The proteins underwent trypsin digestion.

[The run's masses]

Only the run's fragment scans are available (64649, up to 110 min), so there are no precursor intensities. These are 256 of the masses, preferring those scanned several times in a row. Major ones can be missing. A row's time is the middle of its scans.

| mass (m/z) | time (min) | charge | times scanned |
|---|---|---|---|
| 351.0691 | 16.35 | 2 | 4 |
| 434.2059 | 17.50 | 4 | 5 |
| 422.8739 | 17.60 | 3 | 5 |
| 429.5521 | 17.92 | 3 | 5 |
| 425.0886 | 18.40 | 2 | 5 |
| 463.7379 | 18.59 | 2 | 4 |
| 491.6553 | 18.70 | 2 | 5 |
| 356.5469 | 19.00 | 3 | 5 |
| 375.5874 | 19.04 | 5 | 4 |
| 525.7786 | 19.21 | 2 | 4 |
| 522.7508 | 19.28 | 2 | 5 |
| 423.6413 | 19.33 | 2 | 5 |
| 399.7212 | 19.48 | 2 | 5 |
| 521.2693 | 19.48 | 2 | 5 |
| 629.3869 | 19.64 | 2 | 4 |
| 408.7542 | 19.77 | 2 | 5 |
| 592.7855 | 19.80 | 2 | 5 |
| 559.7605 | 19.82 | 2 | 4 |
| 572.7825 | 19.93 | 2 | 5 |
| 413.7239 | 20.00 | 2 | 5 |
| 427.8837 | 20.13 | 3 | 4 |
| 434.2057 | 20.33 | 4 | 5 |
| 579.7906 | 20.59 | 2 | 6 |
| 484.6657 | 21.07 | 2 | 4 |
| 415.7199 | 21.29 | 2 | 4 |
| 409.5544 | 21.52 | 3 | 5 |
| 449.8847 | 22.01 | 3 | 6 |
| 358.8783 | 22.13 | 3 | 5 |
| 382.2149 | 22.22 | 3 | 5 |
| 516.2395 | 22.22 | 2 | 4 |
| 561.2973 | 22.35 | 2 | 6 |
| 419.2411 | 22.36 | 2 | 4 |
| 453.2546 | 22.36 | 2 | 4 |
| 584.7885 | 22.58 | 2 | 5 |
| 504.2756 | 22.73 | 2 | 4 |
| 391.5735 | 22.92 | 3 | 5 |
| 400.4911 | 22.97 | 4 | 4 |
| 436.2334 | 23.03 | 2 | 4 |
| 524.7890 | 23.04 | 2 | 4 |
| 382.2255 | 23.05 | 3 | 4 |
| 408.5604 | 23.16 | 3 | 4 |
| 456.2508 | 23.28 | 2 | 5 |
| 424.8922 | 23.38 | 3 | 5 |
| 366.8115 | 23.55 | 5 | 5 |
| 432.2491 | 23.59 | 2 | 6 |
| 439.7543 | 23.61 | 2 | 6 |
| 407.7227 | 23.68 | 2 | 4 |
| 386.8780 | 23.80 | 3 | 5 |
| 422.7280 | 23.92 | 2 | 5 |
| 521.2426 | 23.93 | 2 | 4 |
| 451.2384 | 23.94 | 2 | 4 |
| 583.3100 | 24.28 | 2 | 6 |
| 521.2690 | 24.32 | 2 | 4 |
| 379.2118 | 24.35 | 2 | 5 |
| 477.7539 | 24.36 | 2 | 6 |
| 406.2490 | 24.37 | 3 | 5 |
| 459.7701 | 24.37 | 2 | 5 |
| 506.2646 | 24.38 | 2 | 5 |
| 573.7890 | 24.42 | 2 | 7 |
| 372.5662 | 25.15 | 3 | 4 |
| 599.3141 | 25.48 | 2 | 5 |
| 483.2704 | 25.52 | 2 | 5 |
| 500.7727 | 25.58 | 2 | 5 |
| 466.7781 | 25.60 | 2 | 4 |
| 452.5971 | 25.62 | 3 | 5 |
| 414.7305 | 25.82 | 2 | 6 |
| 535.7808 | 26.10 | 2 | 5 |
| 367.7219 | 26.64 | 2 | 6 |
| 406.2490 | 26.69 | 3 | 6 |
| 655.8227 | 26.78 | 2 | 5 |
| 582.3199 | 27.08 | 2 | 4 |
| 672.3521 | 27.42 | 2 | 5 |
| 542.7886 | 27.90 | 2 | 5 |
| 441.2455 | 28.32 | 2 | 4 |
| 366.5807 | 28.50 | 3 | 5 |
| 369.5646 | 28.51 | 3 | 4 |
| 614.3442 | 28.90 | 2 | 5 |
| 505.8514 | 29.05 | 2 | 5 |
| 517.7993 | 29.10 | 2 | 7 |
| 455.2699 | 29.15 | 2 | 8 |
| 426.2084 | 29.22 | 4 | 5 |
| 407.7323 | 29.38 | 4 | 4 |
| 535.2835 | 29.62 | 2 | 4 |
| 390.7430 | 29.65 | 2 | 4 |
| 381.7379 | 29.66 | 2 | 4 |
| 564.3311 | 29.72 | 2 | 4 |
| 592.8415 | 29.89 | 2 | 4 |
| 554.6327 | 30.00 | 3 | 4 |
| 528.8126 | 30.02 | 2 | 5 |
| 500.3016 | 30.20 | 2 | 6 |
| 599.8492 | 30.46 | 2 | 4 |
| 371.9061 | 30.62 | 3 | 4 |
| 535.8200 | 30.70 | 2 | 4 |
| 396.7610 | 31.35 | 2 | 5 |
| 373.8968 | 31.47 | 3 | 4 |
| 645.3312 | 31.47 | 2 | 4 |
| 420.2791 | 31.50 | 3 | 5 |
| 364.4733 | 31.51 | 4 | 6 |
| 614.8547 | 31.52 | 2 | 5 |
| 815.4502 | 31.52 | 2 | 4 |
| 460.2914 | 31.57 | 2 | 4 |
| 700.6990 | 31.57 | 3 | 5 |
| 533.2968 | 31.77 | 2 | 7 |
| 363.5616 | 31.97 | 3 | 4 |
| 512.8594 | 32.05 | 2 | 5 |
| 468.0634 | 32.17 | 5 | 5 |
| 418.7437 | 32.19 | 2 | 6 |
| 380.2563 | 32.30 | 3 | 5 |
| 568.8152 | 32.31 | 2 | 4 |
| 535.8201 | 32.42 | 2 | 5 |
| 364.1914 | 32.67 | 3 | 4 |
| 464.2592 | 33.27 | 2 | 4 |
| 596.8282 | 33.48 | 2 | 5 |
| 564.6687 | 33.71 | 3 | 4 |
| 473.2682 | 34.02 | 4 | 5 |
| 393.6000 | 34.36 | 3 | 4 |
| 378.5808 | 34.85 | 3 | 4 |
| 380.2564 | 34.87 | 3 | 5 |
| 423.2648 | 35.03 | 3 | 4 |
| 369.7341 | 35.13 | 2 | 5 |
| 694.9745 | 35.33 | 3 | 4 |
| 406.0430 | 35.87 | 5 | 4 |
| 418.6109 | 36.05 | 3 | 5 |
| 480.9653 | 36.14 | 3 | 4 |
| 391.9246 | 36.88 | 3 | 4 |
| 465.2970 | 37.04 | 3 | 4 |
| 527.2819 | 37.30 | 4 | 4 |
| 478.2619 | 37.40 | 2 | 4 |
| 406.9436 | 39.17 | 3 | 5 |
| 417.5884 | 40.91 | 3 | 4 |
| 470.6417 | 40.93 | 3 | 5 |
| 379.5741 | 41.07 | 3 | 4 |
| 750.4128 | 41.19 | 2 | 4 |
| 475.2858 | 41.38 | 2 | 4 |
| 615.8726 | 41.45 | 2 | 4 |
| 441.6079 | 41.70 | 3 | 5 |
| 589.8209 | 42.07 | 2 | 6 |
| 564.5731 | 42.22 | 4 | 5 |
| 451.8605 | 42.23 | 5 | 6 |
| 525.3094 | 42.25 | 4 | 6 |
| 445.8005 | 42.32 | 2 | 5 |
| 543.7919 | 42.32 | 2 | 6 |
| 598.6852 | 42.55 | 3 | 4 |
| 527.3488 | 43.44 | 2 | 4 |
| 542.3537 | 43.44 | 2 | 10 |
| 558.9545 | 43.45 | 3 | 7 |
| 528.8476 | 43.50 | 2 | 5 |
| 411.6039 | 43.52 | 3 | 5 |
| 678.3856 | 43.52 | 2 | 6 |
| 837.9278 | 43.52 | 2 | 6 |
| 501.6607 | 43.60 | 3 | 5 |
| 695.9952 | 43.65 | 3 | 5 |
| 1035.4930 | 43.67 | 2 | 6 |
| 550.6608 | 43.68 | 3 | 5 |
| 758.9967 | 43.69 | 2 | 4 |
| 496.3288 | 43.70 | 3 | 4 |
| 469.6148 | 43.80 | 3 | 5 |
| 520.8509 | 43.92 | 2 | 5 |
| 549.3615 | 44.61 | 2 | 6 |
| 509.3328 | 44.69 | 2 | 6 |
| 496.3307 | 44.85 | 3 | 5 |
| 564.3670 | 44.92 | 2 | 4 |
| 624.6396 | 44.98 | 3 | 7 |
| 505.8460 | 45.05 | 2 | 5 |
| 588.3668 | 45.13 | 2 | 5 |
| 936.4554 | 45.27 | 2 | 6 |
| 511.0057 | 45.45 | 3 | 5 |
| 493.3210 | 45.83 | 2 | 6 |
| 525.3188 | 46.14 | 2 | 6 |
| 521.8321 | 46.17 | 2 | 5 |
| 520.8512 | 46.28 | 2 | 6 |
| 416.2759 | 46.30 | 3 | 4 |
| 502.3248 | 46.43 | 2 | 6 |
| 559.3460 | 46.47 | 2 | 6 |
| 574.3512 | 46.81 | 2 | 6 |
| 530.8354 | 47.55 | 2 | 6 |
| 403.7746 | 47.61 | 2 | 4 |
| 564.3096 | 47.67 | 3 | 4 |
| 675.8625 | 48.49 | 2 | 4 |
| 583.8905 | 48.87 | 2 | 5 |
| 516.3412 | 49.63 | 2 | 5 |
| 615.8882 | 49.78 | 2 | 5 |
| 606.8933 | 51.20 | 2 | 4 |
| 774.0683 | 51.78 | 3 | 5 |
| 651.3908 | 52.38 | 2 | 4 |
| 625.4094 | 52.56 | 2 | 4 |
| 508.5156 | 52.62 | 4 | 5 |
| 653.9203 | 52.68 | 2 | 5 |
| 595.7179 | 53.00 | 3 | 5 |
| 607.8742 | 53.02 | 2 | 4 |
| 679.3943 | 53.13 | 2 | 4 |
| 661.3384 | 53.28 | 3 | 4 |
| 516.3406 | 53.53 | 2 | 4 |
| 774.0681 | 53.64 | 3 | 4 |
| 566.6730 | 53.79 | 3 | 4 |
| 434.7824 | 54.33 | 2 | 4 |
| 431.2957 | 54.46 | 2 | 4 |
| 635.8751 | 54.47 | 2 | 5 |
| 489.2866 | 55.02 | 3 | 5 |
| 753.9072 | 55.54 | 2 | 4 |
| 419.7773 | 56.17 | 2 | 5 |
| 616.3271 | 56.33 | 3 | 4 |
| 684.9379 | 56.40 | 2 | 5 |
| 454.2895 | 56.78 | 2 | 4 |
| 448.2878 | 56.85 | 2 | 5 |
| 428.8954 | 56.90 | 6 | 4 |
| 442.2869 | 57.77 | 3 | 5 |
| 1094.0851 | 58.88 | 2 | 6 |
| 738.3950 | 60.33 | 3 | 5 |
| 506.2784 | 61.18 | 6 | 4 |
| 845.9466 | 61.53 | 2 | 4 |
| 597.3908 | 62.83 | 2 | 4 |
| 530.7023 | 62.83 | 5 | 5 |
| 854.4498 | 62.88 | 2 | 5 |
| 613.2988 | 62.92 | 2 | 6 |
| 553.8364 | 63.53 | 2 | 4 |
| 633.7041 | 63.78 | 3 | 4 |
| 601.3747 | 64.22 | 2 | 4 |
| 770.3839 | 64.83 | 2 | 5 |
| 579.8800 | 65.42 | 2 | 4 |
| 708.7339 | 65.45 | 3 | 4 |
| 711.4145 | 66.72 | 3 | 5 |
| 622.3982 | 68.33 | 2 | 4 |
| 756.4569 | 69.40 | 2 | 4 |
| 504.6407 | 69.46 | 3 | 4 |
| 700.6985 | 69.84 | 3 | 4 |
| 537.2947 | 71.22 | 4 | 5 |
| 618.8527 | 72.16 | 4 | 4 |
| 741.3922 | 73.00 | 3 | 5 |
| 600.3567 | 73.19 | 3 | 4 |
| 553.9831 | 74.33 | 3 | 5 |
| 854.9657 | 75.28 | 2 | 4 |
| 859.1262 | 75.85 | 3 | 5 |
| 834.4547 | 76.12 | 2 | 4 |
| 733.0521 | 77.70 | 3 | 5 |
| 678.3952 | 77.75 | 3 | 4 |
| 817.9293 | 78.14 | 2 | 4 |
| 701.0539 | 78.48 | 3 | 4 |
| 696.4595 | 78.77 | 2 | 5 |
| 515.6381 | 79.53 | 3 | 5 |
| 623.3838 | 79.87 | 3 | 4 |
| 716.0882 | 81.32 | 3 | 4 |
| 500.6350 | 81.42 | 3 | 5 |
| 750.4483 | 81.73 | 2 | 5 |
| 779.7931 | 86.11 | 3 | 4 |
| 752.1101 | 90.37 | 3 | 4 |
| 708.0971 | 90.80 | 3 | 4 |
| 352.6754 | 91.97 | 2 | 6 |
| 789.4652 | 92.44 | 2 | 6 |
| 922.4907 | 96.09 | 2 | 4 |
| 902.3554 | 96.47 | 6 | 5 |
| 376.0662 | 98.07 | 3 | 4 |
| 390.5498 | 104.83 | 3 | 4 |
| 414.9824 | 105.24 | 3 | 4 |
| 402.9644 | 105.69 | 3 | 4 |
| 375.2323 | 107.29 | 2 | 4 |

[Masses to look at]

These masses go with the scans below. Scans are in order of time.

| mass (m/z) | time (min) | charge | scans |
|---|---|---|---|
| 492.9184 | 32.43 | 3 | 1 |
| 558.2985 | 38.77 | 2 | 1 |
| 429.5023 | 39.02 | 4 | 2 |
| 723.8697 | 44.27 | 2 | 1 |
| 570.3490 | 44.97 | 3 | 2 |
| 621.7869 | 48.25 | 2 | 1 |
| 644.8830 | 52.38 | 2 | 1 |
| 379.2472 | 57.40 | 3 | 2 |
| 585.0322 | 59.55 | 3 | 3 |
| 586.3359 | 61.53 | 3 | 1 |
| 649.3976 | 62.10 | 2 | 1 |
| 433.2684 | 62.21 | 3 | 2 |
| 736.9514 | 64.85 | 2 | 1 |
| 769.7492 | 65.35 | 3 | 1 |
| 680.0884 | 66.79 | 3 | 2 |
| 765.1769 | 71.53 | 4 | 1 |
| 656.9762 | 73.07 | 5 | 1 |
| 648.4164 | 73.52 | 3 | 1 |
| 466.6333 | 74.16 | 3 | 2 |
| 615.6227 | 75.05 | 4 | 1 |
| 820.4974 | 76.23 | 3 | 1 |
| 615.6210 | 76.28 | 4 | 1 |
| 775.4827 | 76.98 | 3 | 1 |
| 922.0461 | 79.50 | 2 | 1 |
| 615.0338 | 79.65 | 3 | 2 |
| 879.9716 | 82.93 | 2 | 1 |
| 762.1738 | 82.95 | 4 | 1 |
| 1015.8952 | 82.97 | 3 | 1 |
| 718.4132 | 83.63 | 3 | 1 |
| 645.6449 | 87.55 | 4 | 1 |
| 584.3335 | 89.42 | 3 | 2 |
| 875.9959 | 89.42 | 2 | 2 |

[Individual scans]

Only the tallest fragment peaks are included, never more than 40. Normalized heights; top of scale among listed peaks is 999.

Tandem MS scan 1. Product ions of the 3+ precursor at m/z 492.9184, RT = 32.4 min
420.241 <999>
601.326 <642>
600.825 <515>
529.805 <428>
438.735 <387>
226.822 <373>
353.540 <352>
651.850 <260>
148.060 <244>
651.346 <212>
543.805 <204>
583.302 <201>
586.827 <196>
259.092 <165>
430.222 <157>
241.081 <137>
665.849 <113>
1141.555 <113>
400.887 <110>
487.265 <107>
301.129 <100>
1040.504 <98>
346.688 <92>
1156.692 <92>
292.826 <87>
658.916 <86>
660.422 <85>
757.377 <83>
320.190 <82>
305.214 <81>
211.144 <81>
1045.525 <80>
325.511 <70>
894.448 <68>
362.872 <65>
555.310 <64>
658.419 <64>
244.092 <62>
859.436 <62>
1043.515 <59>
What each peak is:
  148.060 y1
  211.144 int(PI)
  244.092 int(NE)
  259.092 y2-H2O
  301.129 int(YH)
  305.214 tag ion
  420.241 b1
  430.222 b4-NH3 2+
  438.735 b4 2+
  487.265 b5 2+
  543.805 b6 2+
  555.310 a2
  583.302 b2
  600.825 b7 2+
  601.326 b7 2+ M+1
  757.377 y6
  859.436 b4-NH3
  894.448 y7
Matches:
#1 (tmtpro)-DYHRPINEE (99%)

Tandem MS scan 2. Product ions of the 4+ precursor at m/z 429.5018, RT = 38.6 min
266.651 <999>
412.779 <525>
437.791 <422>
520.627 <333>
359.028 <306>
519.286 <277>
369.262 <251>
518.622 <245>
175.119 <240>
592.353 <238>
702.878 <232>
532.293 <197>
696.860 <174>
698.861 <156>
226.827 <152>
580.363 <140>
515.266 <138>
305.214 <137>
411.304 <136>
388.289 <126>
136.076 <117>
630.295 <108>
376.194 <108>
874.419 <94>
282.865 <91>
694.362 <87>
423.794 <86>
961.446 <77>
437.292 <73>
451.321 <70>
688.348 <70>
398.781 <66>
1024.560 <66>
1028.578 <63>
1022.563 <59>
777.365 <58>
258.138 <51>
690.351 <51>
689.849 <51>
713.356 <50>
What each peak is:
  175.119 y1
  258.138 y5-NH3 2+
  266.651 y5 2+
  305.214 tag ion
  369.262 b1 2+
  412.779 b2 2+
  515.266 y5-NH3
  532.293 y5
  592.353 b5 2+
  630.295 y6-NH3
  777.365 y7-NH3
  874.419 y8-NH3
  961.446 y9-NH3
Matches:
#1 (tmtpro)-K(tmtpro)SPFDSGGRR (90%)

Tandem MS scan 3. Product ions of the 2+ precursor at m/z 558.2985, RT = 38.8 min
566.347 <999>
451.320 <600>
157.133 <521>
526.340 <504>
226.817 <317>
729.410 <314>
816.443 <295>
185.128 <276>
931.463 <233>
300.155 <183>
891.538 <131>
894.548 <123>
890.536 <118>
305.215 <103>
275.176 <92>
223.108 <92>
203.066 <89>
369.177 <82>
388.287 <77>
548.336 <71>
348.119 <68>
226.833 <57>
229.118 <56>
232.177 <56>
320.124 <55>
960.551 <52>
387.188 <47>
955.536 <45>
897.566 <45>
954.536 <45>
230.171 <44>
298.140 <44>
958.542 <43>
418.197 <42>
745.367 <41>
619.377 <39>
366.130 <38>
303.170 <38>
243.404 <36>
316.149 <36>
What each peak is:
  157.133 a2
  185.128 b2
  203.066 int(DS)
  229.118 int(LD)
  298.140 int(LDS-H2O)
  300.155 b3
  305.215 tag ion
  316.149 int(LDS)
  348.119 int(DSY-H2O)
  366.130 int(DSY)
  369.177 b4-H2O
  387.188 b4
  451.320 y1
  548.336 y2-H2O
  566.347 y2
  729.410 y3
  816.443 y4
  931.463 y5
Matches:
#1 ALDSYDK(tmtpro) (98%)

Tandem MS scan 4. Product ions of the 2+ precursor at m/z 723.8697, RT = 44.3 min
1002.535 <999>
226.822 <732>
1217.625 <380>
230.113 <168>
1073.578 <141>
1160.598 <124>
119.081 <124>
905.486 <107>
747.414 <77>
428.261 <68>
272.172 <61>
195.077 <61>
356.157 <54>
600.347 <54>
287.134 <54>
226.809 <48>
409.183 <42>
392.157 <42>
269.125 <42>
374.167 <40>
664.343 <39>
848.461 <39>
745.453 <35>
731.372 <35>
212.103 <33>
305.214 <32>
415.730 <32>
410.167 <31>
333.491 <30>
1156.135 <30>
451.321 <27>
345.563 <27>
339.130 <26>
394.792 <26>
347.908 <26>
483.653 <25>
What each peak is:
  212.103 b2-H2O
  230.113 b2
  269.125 b3-H2O
  272.172 y2
  287.134 b3
  356.157 b4-H2O
  374.167 b4
  415.730 y8-H2O 2+
  428.261 y4
  600.347 y6
  664.343 y14-H2O 2+
  747.414 y7
  848.461 y8
  905.486 y9
  1002.535 y10
  1073.578 y11
  1160.598 y12
  1217.625 y13
Matches:
#1 TQGSAPGTFTAGVPR (99%)

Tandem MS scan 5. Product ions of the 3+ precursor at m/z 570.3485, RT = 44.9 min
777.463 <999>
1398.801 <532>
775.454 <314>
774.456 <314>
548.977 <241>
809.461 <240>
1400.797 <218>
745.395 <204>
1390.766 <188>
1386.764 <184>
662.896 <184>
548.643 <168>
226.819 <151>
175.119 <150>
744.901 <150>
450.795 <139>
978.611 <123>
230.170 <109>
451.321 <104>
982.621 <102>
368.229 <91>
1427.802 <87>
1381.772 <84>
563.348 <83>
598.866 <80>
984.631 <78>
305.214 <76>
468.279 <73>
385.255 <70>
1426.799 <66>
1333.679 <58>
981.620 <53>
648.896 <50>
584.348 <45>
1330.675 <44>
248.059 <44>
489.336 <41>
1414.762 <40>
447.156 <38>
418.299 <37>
What each peak is:
  175.119 y1
  305.214 tag ion
  368.229 y3-NH3
  385.255 y3
  450.795 b2 2+
  468.279 b1
  563.348 b4 2+
  584.348 y5
  598.866 b5 2+
  662.896 b6 2+
  809.461 y7
Matches:
#1 (tmtpro)-YK(tmtpro)PQAQPLR (99%)

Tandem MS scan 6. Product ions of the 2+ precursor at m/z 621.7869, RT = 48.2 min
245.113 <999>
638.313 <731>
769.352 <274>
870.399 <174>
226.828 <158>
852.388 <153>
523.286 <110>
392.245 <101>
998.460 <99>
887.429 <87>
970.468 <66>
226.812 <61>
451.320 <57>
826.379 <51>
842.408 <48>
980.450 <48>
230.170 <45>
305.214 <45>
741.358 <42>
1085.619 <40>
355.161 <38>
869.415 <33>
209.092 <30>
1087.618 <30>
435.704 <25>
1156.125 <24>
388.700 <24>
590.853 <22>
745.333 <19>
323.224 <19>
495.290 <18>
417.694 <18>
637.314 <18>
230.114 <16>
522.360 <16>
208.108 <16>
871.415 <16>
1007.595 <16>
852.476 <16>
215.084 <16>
What each peak is:
  230.114 int(TQ)
  245.113 y2
  305.214 tag ion
  355.161 y3-H2O
  392.245 b1
  495.290 a2
  523.286 b2
  638.313 b3
  741.358 a4
  769.352 b4
  842.408 a5
  852.388 b5-H2O
  870.399 b5
  970.468 a6
  980.450 b6-H2O
  998.460 b6
Matches:
#1 (tmtpro)-SMDMTQPE (99%)

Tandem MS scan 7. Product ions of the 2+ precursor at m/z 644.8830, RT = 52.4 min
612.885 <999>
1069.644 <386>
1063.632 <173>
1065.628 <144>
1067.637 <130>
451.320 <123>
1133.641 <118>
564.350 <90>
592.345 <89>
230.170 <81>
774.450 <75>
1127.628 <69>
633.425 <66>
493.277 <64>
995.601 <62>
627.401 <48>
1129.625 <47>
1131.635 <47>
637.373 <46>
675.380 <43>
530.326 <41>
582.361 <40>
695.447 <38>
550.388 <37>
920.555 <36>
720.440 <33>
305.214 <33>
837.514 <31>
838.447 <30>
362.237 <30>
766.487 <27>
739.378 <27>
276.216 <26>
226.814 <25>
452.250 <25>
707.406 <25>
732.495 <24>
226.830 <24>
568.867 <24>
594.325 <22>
What each peak is: none made
Matches: unassigned

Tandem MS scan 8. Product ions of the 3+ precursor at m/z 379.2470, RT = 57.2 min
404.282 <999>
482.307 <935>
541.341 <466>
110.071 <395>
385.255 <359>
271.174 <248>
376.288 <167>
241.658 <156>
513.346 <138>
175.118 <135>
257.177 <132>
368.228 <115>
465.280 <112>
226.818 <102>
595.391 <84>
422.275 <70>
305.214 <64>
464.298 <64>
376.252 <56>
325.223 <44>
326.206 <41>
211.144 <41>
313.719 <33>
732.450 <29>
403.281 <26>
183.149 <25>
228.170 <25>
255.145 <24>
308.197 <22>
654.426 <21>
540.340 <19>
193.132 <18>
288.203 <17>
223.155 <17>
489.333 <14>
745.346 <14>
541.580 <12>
What each peak is:
  110.071 imm H
  175.118 y1
  183.149 int(LP-CO)
  193.132 y3 2+
  211.144 int(LP)
  241.658 y4 2+
  271.174 b2 2+
  288.203 y2
  305.214 tag ion
  308.197 int(LPP)
  368.228 y3-NH3
  376.288 a1
  385.255 y3
  404.282 b1
  464.298 y4-H2O
  465.280 y4-NH3
  482.307 y4
  513.346 a2
  541.341 b2
  595.391 y5
  654.426 b3
  732.450 y6
Matches:
#1 (tmtpro)-VHLPPLR (99%)

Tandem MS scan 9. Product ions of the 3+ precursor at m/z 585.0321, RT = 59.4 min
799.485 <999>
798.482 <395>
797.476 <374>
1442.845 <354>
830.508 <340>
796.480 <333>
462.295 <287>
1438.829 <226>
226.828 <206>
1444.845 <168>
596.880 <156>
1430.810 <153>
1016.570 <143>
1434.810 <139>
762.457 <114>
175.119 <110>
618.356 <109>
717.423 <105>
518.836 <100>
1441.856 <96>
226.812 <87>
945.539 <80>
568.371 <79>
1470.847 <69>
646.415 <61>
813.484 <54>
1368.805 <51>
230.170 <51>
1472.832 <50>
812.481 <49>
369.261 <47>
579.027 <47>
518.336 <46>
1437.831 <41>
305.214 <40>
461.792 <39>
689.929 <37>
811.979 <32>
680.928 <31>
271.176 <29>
What each peak is:
  175.119 y1
  271.176 y2-NH3
  305.214 tag ion
  369.261 b1 2+
  462.295 b3 2+
  518.836 b4 2+
  568.371 b5 2+
  579.027 precursor-H2O 3+
  596.880 b6 2+
  618.356 y6
  646.415 b7 2+
  680.928 b8-H2O 2+
  689.929 b8 2+
  717.423 y7
  813.484 y8-NH3
  830.508 y8
  945.539 y9
  1016.570 y10
Matches:
#1 (tmtpro)-K(tmtpro)ADIVGVSSLR (99%)

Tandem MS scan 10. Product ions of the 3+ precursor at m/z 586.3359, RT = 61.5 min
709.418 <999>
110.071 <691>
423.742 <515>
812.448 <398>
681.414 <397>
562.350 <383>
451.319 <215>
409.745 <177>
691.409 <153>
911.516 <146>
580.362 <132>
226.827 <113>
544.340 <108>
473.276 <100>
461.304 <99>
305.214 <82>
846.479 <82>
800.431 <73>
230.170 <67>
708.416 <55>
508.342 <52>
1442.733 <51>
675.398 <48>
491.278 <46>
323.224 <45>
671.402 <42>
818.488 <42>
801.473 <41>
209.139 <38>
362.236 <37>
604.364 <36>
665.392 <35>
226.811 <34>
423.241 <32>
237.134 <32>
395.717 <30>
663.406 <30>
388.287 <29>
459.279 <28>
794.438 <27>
What each peak is:
  110.071 imm H
  209.139 int(HV-CO)
  237.134 int(HV)
  305.214 tag ion
  362.236 b1
  423.742 b5 2+
  451.319 y1
  461.304 b2
  473.276 b6 2+
  544.340 b3-H2O
  562.350 b3
  580.362 y2
  681.414 y3
  691.409 b4-H2O
  709.418 b4
  794.438 y4-H2O
  812.448 y4
  818.488 a5
  846.479 b5
  911.516 y5
Matches:
#1 (tmtpro)-GVTFHVMTEK(tmtpro) (99%)

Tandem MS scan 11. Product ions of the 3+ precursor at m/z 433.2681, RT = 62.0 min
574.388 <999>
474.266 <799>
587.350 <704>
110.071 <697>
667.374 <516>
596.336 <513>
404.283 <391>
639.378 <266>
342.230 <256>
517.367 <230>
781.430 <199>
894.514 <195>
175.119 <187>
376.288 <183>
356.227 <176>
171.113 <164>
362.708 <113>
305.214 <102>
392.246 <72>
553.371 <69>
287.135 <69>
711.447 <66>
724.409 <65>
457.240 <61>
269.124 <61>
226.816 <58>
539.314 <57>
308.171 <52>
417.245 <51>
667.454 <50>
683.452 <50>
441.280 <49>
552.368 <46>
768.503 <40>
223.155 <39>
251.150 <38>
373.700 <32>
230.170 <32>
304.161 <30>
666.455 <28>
What each peak is:
  110.071 imm H
  171.113 int(LG)
  175.119 y1
  223.155 int(HL-CO)
  251.150 int(HL)
  287.135 y2-NH3
  304.161 y2
  305.214 tag ion
  308.171 int(LGH)
  356.227 b4 2+
  362.708 y6 2+
  376.288 a1
  404.283 b1
  417.245 y3
  441.280 b6 2+
  457.240 y4-NH3
  474.266 y4
  517.367 b2
  574.388 b3
  587.350 y5
  683.452 a4
  711.447 b4
  724.409 y6
  781.430 y7
  894.514 y8
Matches:
#1 (tmtpro)-VLGHLGLER (99%)

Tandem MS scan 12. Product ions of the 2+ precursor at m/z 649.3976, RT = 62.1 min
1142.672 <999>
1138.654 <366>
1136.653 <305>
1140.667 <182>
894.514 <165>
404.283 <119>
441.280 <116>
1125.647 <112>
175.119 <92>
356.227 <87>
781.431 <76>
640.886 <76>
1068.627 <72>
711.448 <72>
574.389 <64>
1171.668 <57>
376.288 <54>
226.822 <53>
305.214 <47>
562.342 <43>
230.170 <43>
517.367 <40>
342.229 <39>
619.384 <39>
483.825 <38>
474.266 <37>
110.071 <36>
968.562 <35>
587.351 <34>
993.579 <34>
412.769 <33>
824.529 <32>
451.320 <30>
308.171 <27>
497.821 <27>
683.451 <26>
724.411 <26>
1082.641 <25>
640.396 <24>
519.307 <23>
Same neutral mass as scan 11, at another charge and at about the same time. Shared peaks include that scan's b4 2+, b6 2+, y1, y4, y5, y6, y7 and y8.
What each peak is:
  110.071 imm H
  175.119 y1
  305.214 tag ion
  308.171 int(LGH)
  356.227 b4 2+
  376.288 a1
  404.283 b1
  412.769 b5 2+
  441.280 b6 2+
  474.266 y4
  497.821 b7 2+
  517.367 b2
  562.342 b8 2+
  574.389 b3
  587.351 y5
  640.396 precursor-H2O 2+
  640.886 precursor-NH3 2+
  683.451 a4
  711.448 b4
  724.411 y6
  781.431 y7
  824.529 b5
  894.514 y8
Matches:
#1 (tmtpro)-VLGHLGLER (99%)

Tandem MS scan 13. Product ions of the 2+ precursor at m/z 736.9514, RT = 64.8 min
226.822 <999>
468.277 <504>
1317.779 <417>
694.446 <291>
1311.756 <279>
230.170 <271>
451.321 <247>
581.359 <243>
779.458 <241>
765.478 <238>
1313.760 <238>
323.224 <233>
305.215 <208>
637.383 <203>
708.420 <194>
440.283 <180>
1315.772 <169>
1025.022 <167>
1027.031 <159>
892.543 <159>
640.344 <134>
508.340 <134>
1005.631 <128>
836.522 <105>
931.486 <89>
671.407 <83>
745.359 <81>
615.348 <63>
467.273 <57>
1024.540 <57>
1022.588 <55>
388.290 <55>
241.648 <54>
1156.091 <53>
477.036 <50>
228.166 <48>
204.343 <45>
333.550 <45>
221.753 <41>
What each peak is:
  305.215 tag ion
  440.283 a1
  451.321 y1
  468.277 b1
  581.359 b2
  637.383 y3
  694.446 b3
  708.420 y4
  765.478 b4
  779.458 y5
  836.522 b5
  892.543 y6
  1005.631 y7
  1022.588 b7
Matches:
#1 (tmtpro)-YLIAAGQ(deam)K(tmtpro) (98%)

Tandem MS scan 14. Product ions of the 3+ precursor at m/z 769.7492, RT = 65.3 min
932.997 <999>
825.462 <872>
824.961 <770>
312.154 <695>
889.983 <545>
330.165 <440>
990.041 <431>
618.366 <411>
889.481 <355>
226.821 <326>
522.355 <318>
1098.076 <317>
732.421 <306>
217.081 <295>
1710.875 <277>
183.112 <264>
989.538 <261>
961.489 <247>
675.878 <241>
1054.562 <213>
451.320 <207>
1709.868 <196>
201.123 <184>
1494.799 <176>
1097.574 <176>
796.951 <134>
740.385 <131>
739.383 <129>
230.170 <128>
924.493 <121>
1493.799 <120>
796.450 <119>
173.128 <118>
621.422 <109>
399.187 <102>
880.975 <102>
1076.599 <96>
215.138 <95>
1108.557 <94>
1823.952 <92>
What each peak is:
  173.128 a2
  183.112 b2-H2O
  201.123 b2
  215.138 int(TL)
  217.081 int(SE)
  312.154 b3-H2O
  330.165 b3
  451.320 y1
  522.355 y2
  618.366 y8 2+
  621.422 y3
  675.878 y9 2+
  732.421 y10 2+
  796.450 y11 2+
  796.951 y11 2+ M+1
  824.961 y12 2+
  825.462 y12 2+ M+1
  880.975 y13-NH3 2+
  889.481 y13 2+
  889.983 y13 2+ M+1
  932.997 y14 2+
  989.538 y15 2+
  990.041 y15 2+ M+1
  1097.574 y17 2+
  1098.076 y17 2+ M+1
Matches:
#1 ISELSEGQIDTLRDEVAK(tmtpro) (99%)

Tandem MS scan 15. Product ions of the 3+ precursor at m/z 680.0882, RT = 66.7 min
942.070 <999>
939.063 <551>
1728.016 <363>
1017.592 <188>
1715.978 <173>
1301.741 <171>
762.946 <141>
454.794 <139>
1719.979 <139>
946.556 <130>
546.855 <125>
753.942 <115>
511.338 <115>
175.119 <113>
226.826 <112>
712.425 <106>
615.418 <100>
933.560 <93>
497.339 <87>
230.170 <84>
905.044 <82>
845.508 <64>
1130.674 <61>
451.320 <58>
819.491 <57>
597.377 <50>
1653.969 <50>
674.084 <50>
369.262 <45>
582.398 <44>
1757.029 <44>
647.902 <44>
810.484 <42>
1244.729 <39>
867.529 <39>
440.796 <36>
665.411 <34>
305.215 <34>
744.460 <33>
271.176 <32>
What each peak is:
  175.119 y1
  271.176 y2-NH3
  305.215 tag ion
  369.262 b1 2+
  454.794 b3 2+
  511.338 b4 2+
  546.855 b5 2+
  597.377 b6 2+
  615.418 y5
  647.902 b7 2+
  674.084 precursor-H2O 3+
  712.425 b8 2+
  744.460 y6
  753.942 b9-H2O 2+
  762.946 b9 2+
  810.484 b10-H2O 2+
  819.491 b10 2+
  845.508 y7
  946.556 y8
  1017.592 y9
  1130.674 y10
  1244.729 y11
  1301.741 y12
Matches:
#1 (tmtpro)-K(tmtpro)GNIATTETLLIR (99%)

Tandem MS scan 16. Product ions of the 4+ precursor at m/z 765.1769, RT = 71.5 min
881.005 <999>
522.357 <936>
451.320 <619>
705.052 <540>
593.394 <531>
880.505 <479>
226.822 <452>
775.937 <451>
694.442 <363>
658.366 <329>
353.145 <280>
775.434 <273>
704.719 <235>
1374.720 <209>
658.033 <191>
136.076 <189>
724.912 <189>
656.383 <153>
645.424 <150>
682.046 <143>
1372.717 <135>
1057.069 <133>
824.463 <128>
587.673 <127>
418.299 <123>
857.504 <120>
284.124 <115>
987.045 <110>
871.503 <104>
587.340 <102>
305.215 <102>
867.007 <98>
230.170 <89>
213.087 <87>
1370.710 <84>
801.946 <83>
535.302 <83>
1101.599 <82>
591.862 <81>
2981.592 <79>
What each peak is:
  136.076 imm Y
  213.087 int(PD)
  284.124 int(PDA)
  305.215 tag ion
  418.299 b1
  451.320 y1
  522.357 y2
  535.302 y8-NH3 2+
  587.340 b13 3+
  587.673 b13 3+ M+1
  591.862 b8 2+
  593.394 y3
  645.424 b3
  656.383 b9 2+
  658.033 b15 3+
  658.366 b15 3+ M+1
  694.442 y4
  724.912 b10 2+
  775.434 b11 2+
  775.937 b11 2+ M+1
  857.504 y5
  871.503 b13-H2O 2+
  880.505 b13 2+
  881.005 b13 2+ M+1
  1057.069 b17-NH3 2+
Matches:
#1 (tmtpro)-IINITSVHEHTPLPDASAYTAAK(tmtpro) (99%)

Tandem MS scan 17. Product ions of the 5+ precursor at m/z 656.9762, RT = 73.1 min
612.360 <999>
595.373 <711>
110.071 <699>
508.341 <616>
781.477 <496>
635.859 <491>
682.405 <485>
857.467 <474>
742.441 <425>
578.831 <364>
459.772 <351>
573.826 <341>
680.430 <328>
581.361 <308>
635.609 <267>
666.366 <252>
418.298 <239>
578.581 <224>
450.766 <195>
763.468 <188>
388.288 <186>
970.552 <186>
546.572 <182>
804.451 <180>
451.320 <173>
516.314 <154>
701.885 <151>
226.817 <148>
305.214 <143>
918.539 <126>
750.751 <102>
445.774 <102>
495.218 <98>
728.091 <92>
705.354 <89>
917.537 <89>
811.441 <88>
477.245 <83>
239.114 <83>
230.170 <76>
What each peak is:
  110.071 imm H
  239.114 int(TH)
  305.214 tag ion
  418.298 b1
  450.766 b5-H2O 2+
  451.320 y1
  459.772 b5 2+
  477.245 int(PLHE)
  495.218 int(HEID)
  508.341 y2
  516.314 b6 2+
  573.826 b7 2+
  581.361 b2
  595.373 y3
  612.360 b11 3+
  666.366 b9 2+
  680.430 b3
  682.405 b13 3+
  701.885 b10 2+
  705.354 int(PLHEID)
  728.091 b14 3+
  742.441 y4
  750.751 y15 3+
  763.468 b4-H2O
  781.477 b4
  857.467 y5
  918.539 b5
  970.552 y6
Matches:
#1 (tmtpro)-IYVTHLDANAK(tmtpro)PLHEIDFSGK(tmtpro) (99%)

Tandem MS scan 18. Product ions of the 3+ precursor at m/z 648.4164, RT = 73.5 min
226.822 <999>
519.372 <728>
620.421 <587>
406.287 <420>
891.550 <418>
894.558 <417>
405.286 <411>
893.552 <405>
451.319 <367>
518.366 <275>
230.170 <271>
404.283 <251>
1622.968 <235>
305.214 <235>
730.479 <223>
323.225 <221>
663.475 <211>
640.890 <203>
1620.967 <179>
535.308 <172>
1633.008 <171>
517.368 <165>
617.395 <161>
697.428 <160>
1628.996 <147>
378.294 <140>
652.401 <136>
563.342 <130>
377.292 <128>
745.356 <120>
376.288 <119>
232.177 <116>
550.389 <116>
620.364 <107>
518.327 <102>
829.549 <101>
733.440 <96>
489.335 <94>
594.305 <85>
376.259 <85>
What each peak is:
  305.214 tag ion
  451.319 y1
  550.389 y2
  620.364 b3
  640.890 b6 2+
  663.475 y3
  697.428 b7 2+
  733.440 b4
Matches:
#1 (tmtpro)-SEVLK(tmtpro)DLVK(tmtpro) (90%)

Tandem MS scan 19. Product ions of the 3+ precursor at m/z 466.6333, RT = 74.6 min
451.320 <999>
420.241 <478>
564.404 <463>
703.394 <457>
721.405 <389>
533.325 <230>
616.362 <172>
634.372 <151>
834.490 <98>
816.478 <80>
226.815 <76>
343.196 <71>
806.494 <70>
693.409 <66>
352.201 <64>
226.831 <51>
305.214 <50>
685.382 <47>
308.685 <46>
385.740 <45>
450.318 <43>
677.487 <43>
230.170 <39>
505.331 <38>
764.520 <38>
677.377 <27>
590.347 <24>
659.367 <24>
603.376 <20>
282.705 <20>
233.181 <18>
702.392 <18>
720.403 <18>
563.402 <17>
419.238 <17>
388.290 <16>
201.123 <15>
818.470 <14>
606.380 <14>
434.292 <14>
What each peak is:
  201.123 int(SL)
  282.705 y2 2+
  305.214 tag ion
  420.241 b1
  434.292 y1-NH3
  451.320 y1
  505.331 a2
  533.325 b2
  564.404 y2
  606.380 a3
  616.362 b3-H2O
  634.372 b3
  677.487 y3
  693.409 a4
  703.394 b4-H2O
  721.405 b4
  764.520 y4
  806.494 a5
  816.478 b5-H2O
  834.490 b5
Matches:
#1 (tmtpro)-DITSLIK(tmtpro) (90%)

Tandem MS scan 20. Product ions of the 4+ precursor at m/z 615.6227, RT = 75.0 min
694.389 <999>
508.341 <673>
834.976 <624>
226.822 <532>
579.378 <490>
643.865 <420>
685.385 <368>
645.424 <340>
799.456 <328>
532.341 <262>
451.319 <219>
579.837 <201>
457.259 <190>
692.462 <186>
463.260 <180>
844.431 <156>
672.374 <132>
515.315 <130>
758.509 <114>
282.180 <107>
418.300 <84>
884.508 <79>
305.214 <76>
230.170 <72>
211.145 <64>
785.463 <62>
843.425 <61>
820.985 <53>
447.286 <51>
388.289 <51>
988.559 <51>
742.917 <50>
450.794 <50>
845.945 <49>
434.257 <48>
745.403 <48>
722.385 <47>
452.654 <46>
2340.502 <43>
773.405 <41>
What each peak is:
  211.145 int(PL)
  282.180 int(PLA)
  305.214 tag ion
  450.794 b2 2+
  451.319 y1
  508.341 y2
  515.315 b3 2+
  579.378 y3
  579.837 b4 2+
  643.865 b5 2+
  685.385 b6-H2O 2+
  692.462 y4
  694.389 b6 2+
  742.917 b7 2+
  799.456 b8 2+
  834.976 b9 2+
  884.508 b10 2+
Matches:
#1 (tmtpro)-YK(tmtpro)Q(deam)EQTPLAVIAGK(tmtpro) (99%)

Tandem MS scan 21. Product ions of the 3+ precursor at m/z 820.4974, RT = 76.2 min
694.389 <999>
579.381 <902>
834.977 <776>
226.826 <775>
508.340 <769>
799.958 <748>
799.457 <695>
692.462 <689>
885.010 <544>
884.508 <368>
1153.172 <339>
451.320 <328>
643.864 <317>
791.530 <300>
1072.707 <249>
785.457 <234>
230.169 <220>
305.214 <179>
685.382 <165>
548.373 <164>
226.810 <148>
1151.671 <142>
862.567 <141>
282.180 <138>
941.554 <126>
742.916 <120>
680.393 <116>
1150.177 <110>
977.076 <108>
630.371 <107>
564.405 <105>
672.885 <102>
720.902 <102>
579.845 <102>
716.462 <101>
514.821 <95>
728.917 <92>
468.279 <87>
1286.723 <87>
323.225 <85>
Same neutral mass as scan 20, at another charge. A modification may sit on another residue here, which would move the fragments between the two sites. Shared peaks include that scan's b7 2+, b8 2+, b9 2+, b10 2+, y1, y2, y3 and y4.
What each peak is:
  282.180 int(PLA)
  305.214 tag ion
  451.320 y1
  468.279 b1
  508.340 y2
  514.821 b3 2+
  579.381 y3
  643.864 b5 2+
  685.382 b6-H2O 2+
  692.462 y4
  694.389 b6 2+
  742.916 b7 2+
  791.530 y5
  799.457 b8 2+
  799.958 b8 2+ M+1
  834.977 b9 2+
  862.567 y6
  884.508 b10 2+
  885.010 b10 2+ M+1
  1072.707 y8
  1286.723 b5
Matches:
#1 (tmtpro)-YK(tmtpro)QEQ(deam)TPLAVIAGK(tmtpro) (65%)
#2 (tmtpro)-YK(tmtpro)Q(deam)EQTPLAVIAGK(tmtpro) (30%)
The fragments leave the site open.

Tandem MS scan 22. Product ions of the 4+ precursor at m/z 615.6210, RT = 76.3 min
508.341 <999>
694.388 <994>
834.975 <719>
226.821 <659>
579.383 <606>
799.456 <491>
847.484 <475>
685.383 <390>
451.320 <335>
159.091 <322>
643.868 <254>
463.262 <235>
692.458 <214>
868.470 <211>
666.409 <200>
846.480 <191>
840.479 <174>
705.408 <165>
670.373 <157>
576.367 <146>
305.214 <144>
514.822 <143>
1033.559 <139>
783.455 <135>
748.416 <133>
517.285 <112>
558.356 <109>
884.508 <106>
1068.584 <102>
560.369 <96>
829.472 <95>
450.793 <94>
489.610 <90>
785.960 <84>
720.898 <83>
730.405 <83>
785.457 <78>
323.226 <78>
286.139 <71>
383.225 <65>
Same precursor as scan 20. A modification may sit on another residue here, which would move the fragments between the two sites. Recurring here: that scan's b6 2+, b8 2+, b9 2+, b10 2+, y1, y2, y3 and y4.
What each peak is:
  305.214 tag ion
  450.793 b2 2+
  451.320 y1
  508.341 y2
  514.822 b3 2+
  579.383 y3
  643.868 b5 2+
  685.383 b6-H2O 2+
  692.458 y4
  694.388 b6 2+
  799.456 b8 2+
  834.975 b9 2+
  884.508 b10 2+
Matches:
#1 (tmtpro)-YK(tmtpro)QEQ(deam)TPLAVIAGK(tmtpro) (90%)

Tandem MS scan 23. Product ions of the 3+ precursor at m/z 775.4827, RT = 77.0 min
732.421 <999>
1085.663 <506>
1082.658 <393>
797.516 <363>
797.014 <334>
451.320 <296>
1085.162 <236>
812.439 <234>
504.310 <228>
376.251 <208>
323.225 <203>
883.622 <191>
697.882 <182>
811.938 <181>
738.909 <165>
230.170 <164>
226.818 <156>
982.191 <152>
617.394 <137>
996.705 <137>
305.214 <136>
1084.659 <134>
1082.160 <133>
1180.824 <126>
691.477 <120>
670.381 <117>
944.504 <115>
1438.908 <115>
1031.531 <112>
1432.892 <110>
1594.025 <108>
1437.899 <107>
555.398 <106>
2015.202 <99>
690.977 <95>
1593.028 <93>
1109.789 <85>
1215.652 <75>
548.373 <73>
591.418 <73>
What each peak is:
  305.214 tag ion
  376.251 b1
  451.320 y1
  504.310 b2
  555.398 y4 2+
  617.394 b3
  690.977 y7 2+
  691.477 y7 2+ M+1
  732.421 b4
  797.014 y9 2+
  797.516 y9 2+ M+1
  812.439 b5-NH3
  883.622 y2
  944.504 b6
  996.705 y3
  1031.531 b7
  1109.789 y4
  1180.824 y5
  1215.652 b9
  1593.028 y9
  1594.025 y9 M+1
Matches:
#1 (tmtpro)-AQLDPDSIALLK(tmtpro)K(tmtpro) (99%)

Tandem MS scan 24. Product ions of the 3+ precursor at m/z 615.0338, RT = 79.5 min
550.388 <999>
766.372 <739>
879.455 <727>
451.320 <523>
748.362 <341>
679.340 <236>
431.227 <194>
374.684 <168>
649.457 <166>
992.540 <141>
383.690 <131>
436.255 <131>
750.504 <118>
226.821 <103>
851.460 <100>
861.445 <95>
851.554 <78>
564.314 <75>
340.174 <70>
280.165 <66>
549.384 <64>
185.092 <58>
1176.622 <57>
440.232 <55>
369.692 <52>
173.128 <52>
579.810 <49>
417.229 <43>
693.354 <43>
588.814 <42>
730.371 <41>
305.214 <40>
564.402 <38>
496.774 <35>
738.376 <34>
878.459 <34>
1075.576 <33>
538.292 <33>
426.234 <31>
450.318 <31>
What each peak is:
  305.214 tag ion
  436.255 b1
  451.320 y1
  550.388 y2
  564.314 b2
  649.457 y3
  679.340 b3
  738.376 a4
  748.362 b4-H2O
  750.504 y4
  766.372 b4
  851.460 a5
  851.554 y5
  861.445 b5-H2O
  879.455 b5
  992.540 b6
  1075.576 b7-H2O
  1176.622 b8-H2O
Matches:
#1 (tmtpro)-MQDSILTTVVK(tmtpro) (99%)

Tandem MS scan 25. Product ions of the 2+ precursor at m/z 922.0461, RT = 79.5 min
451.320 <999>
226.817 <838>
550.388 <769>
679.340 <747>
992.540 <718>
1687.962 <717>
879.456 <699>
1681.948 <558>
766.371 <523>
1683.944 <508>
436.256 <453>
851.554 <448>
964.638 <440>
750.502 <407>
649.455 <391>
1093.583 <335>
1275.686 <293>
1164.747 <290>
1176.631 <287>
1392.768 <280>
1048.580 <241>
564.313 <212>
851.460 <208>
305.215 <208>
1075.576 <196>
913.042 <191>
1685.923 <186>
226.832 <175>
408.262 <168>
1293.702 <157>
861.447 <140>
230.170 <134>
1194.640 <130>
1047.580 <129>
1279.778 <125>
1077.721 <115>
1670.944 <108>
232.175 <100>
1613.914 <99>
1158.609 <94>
Same neutral mass as scan 24, in a different charge state and at about the same time. Shared peaks include scan 24's b4, b5, b6, y1, y2, y3, y4 and y5.
What each peak is:
  305.215 tag ion
  408.262 a1
  436.256 b1
  451.320 y1
  550.388 y2
  564.313 b2
  649.455 y3
  679.340 b3
  750.502 y4
  766.371 b4
  851.460 a5
  851.554 y5
  861.447 b5-H2O
  879.456 b5
  913.042 precursor-H2O 2+
  964.638 y6
  992.540 b6
  1075.576 b7-H2O
  1077.721 y7
  1093.583 b7
  1164.747 y8
  1176.631 b8-H2O
  1194.640 b8
  1275.686 b9-H2O
  1279.778 y9
  1293.702 b9
  1392.768 b10
Matches:
#1 (tmtpro)-MQDSILTTVVK(tmtpro) (99%)

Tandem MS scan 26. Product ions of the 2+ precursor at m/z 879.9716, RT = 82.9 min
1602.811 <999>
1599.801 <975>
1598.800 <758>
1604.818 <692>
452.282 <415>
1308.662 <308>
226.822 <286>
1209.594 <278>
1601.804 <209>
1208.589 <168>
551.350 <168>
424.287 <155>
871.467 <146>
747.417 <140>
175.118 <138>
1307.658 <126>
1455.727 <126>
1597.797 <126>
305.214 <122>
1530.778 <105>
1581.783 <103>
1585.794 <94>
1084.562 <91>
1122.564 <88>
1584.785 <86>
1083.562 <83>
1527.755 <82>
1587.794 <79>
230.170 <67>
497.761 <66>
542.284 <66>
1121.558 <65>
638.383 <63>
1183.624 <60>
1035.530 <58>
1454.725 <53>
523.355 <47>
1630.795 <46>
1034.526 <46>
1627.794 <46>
What each peak is:
  175.118 y1
  305.214 tag ion
  424.287 a1
  452.282 b1
  523.355 a2
  551.350 b2
  638.383 b3
  747.417 y7
  1034.526 y10
  1035.530 y10 M+1
  1083.562 b8
  1084.562 b8 M+1
  1121.558 y11
  1122.564 y11 M+1
  1208.589 y12
  1307.658 y13
Matches:
#1 (tmtpro)-FVSSGTEAVMSALR (99%)

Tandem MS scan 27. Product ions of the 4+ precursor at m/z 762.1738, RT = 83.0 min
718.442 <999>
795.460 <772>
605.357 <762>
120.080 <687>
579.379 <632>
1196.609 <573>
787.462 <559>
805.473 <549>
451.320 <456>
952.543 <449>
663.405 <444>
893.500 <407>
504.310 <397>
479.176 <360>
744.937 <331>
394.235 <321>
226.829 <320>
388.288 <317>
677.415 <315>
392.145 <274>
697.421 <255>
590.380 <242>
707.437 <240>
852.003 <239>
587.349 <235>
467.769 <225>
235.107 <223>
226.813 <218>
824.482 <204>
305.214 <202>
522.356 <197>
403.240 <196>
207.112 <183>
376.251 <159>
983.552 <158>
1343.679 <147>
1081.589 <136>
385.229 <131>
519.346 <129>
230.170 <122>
What each peak is:
  120.080 imm F
  207.112 int(SF-CO)
  235.107 int(SF)
  305.214 tag ion
  376.251 b1
  392.145 int(FED)
  451.320 y1
  479.176 int(SFED)
  504.310 b2
  522.356 y2
  579.379 y3
  587.349 b3-H2O
  605.357 b3
  663.405 y7 2+
  697.421 int(TYK(tmtpro))
  707.437 y4
  718.442 b4
  744.937 y8 2+
  787.462 b5-H2O
  795.460 y9 2+
  805.473 b5
  852.003 y10 2+
  893.500 y6
  952.543 b6
  1081.589 b7
  1196.609 b8
  1343.679 b9
Matches:
#1 (tmtpro)-AQTISFEDFITYK(tmtpro)GEQGAK(tmtpro) (99%)

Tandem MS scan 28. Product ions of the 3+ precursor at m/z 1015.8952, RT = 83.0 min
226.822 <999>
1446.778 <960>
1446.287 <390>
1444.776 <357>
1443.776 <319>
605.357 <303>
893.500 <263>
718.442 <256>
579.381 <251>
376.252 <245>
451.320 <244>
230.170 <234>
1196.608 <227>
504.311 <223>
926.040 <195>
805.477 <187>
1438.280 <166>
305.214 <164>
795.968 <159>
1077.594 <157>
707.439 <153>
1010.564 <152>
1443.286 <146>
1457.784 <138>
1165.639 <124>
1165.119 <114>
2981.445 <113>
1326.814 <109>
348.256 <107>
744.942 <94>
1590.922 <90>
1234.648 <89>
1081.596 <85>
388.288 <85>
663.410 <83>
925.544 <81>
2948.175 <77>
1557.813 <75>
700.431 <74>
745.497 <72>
The same neutral mass as scan 27, in a different charge state and at about the same time. The peaks in common include that scan's b7, b8, y1, y3, y4, y6, y7 2+ and y8 2+.
What each peak is:
  305.214 tag ion
  348.256 a1
  376.252 b1
  451.320 y1
  504.311 b2
  579.381 y3
  605.357 b3
  663.410 y7 2+
  700.431 b4-H2O
  707.439 y4
  718.442 b4
  744.942 y8 2+
  805.477 b5
  893.500 y6
  925.544 y11 2+
  1081.596 b7
  1196.608 b8
  1557.813 b11
Matches:
#1 (tmtpro)-AQTISFEDFITYK(tmtpro)GEQGAK(tmtpro) (99%)

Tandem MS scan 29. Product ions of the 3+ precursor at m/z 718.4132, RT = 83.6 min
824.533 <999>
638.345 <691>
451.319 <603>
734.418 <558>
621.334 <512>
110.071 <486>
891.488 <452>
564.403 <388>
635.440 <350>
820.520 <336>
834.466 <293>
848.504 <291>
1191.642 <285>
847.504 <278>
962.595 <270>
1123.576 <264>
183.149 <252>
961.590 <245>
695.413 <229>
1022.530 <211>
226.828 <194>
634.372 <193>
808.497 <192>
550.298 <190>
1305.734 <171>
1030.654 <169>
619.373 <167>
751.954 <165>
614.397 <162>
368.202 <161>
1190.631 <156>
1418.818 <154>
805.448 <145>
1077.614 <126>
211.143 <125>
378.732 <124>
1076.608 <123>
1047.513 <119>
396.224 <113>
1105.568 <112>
What each peak is:
  396.224 int(PIGQ)
  451.319 y1
  564.403 y2
  635.440 y3
  638.345 b3
  820.520 y5
  834.466 b5
  891.488 b6
  1022.530 b7
  1030.654 y7
  1105.568 b8-H2O
  1123.576 b8
Matches:
#1 (tmtpro)-GFEPVGMTPIGQALK(tmtpro) (99%)
Likely interfering peptide: (tmtpro)-MNAIIIDDHPLAIAAIR, charge 3, m/z 717.75; its peaks: b2 550.298, y6 614.397, b3 621.334, b4 734.418, y8 824.533, b5 847.504, y9 961.590, b8 1190.631, y11 1191.642

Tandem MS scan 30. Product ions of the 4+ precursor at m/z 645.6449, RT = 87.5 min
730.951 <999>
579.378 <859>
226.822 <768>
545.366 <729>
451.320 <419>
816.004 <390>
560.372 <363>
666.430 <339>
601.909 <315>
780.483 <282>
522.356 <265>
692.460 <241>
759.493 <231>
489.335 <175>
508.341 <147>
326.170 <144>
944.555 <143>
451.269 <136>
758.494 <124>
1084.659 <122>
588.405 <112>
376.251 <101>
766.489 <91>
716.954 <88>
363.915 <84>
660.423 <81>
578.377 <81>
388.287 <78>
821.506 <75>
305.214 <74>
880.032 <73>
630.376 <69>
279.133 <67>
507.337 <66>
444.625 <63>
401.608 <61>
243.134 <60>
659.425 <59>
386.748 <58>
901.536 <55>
What each peak is:
  243.134 int(LE)
  305.214 tag ion
  376.251 b1
  451.320 y1
  489.335 b2
  522.356 y2
  545.366 b5 2+
  560.372 b3
  579.378 y3
  601.909 b6 2+
  666.430 b7 2+
  692.460 y4
  730.951 b8 2+
  780.483 b9 2+
  816.004 b10 2+
  821.506 y5
  880.032 b11 2+
  901.536 int(PK(tmtpro)LEE)
  944.555 b12 2+
Matches:
#1 (tmtpro)-ALAPK(tmtpro)LEEVAQELGAK(tmtpro) (99%)

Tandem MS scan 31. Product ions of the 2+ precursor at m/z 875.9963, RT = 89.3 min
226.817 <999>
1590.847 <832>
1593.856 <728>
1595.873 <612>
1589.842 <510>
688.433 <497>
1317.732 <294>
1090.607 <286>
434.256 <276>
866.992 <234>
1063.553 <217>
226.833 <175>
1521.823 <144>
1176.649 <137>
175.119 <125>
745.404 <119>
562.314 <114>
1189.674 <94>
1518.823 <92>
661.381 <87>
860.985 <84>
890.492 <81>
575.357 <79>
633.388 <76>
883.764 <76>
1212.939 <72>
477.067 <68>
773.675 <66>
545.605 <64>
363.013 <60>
What each peak is:
  175.119 y1
  434.256 b1
  562.314 b2
  633.388 a3
  661.381 b3
  688.433 y6
  866.992 precursor-H2O 2+
  890.492 y8
  1063.553 b7
  1090.607 y10
  1176.649 b8
  1189.674 y11
  1317.732 y12
Matches:
#1 (tmtpro)-EQVSLSDLLSSLR (99%)

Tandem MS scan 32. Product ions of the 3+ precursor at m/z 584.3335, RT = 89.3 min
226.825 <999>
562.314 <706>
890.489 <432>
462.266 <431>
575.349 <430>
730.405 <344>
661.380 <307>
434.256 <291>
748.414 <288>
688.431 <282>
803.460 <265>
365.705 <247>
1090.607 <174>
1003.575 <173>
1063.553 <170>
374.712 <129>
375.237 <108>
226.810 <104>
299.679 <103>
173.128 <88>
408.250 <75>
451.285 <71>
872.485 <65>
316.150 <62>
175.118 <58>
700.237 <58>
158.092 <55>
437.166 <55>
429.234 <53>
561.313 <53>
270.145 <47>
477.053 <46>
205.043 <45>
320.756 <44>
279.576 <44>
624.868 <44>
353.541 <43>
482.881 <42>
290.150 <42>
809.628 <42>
Same neutral mass as scan 31, at another charge and at about the same time. Shared peaks include scan 31's b1, b2, b3, b7, y1, y6, y8 and y10.
What each peak is:
  158.092 y1-NH3
  175.118 y1
  316.150 int(LSD)
  375.237 y3
  429.234 int(LSDL)
  434.256 b1
  462.266 y4
  562.314 b2
  575.349 y5
  661.380 b3
  688.431 y6
  730.405 b4-H2O
  748.414 b4
  803.460 y7
  872.485 y8-H2O
  890.489 y8
  1003.575 y9
  1063.553 b7
  1090.607 y10
Matches:
#1 (tmtpro)-EQVSLSDLLSSLR (99%)

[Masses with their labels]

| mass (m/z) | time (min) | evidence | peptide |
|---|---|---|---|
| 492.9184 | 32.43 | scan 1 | (tmtpro)-DYHRPINEE |
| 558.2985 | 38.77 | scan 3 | ALDSYDK(tmtpro) |
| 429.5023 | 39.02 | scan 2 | (tmtpro)-K(tmtpro)SPFDSGGRR |
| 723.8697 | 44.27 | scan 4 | TQGSAPGTFTAGVPR |
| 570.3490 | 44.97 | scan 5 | (tmtpro)-YK(tmtpro)PQAQPLR |
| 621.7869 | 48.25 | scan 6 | (tmtpro)-SMDMTQPE |
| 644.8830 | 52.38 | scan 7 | unassigned |
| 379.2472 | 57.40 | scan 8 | (tmtpro)-VHLPPLR |
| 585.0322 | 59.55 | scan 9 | (tmtpro)-K(tmtpro)ADIVGVSSLR |
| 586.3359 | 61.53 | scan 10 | (tmtpro)-GVTFHVMTEK(tmtpro) |
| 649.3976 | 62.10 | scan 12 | (tmtpro)-VLGHLGLER |
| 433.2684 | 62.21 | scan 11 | (tmtpro)-VLGHLGLER |
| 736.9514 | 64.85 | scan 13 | (tmtpro)-YLIAAGQ(deam)K(tmtpro) |
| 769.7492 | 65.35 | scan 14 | ISELSEGQIDTLRDEVAK(tmtpro) |
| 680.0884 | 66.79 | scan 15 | (tmtpro)-K(tmtpro)GNIATTETLLIR |
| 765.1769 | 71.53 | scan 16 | (tmtpro)-IINITSVHEHTPLPDASAYTAAK(tmtpro) |
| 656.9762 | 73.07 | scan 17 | (tmtpro)-IYVTHLDANAK(tmtpro)PLHEIDFSGK(tmtpro) |
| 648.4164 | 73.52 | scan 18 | (tmtpro)-SEVLK(tmtpro)DLVK(tmtpro) |
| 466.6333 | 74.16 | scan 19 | (tmtpro)-DITSLIK(tmtpro) |
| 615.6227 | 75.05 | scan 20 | (tmtpro)-YK(tmtpro)Q(deam)EQTPLAVIAGK(tmtpro) |
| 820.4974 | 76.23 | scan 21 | (tmtpro)-YK(tmtpro)QEQ(deam)TPLAVIAGK(tmtpro) (site uncertain) |
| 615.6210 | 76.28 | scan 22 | (tmtpro)-YK(tmtpro)QEQ(deam)TPLAVIAGK(tmtpro) |
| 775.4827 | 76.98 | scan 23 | (tmtpro)-AQLDPDSIALLK(tmtpro)K(tmtpro) |
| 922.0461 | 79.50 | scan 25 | (tmtpro)-MQDSILTTVVK(tmtpro) |
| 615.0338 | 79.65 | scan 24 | (tmtpro)-MQDSILTTVVK(tmtpro) |
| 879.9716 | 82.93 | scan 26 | (tmtpro)-FVSSGTEAVMSALR |
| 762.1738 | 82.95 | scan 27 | (tmtpro)-AQTISFEDFITYK(tmtpro)GEQGAK(tmtpro) |
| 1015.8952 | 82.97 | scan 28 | (tmtpro)-AQTISFEDFITYK(tmtpro)GEQGAK(tmtpro) |
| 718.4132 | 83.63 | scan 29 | (tmtpro)-GFEPVGMTPIGQALK(tmtpro) |
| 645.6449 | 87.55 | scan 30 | (tmtpro)-ALAPK(tmtpro)LEEVAQELGAK(tmtpro) |
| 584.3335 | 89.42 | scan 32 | (tmtpro)-EQVSLSDLLSSLR |
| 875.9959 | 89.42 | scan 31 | (tmtpro)-EQVSLSDLLSSLR |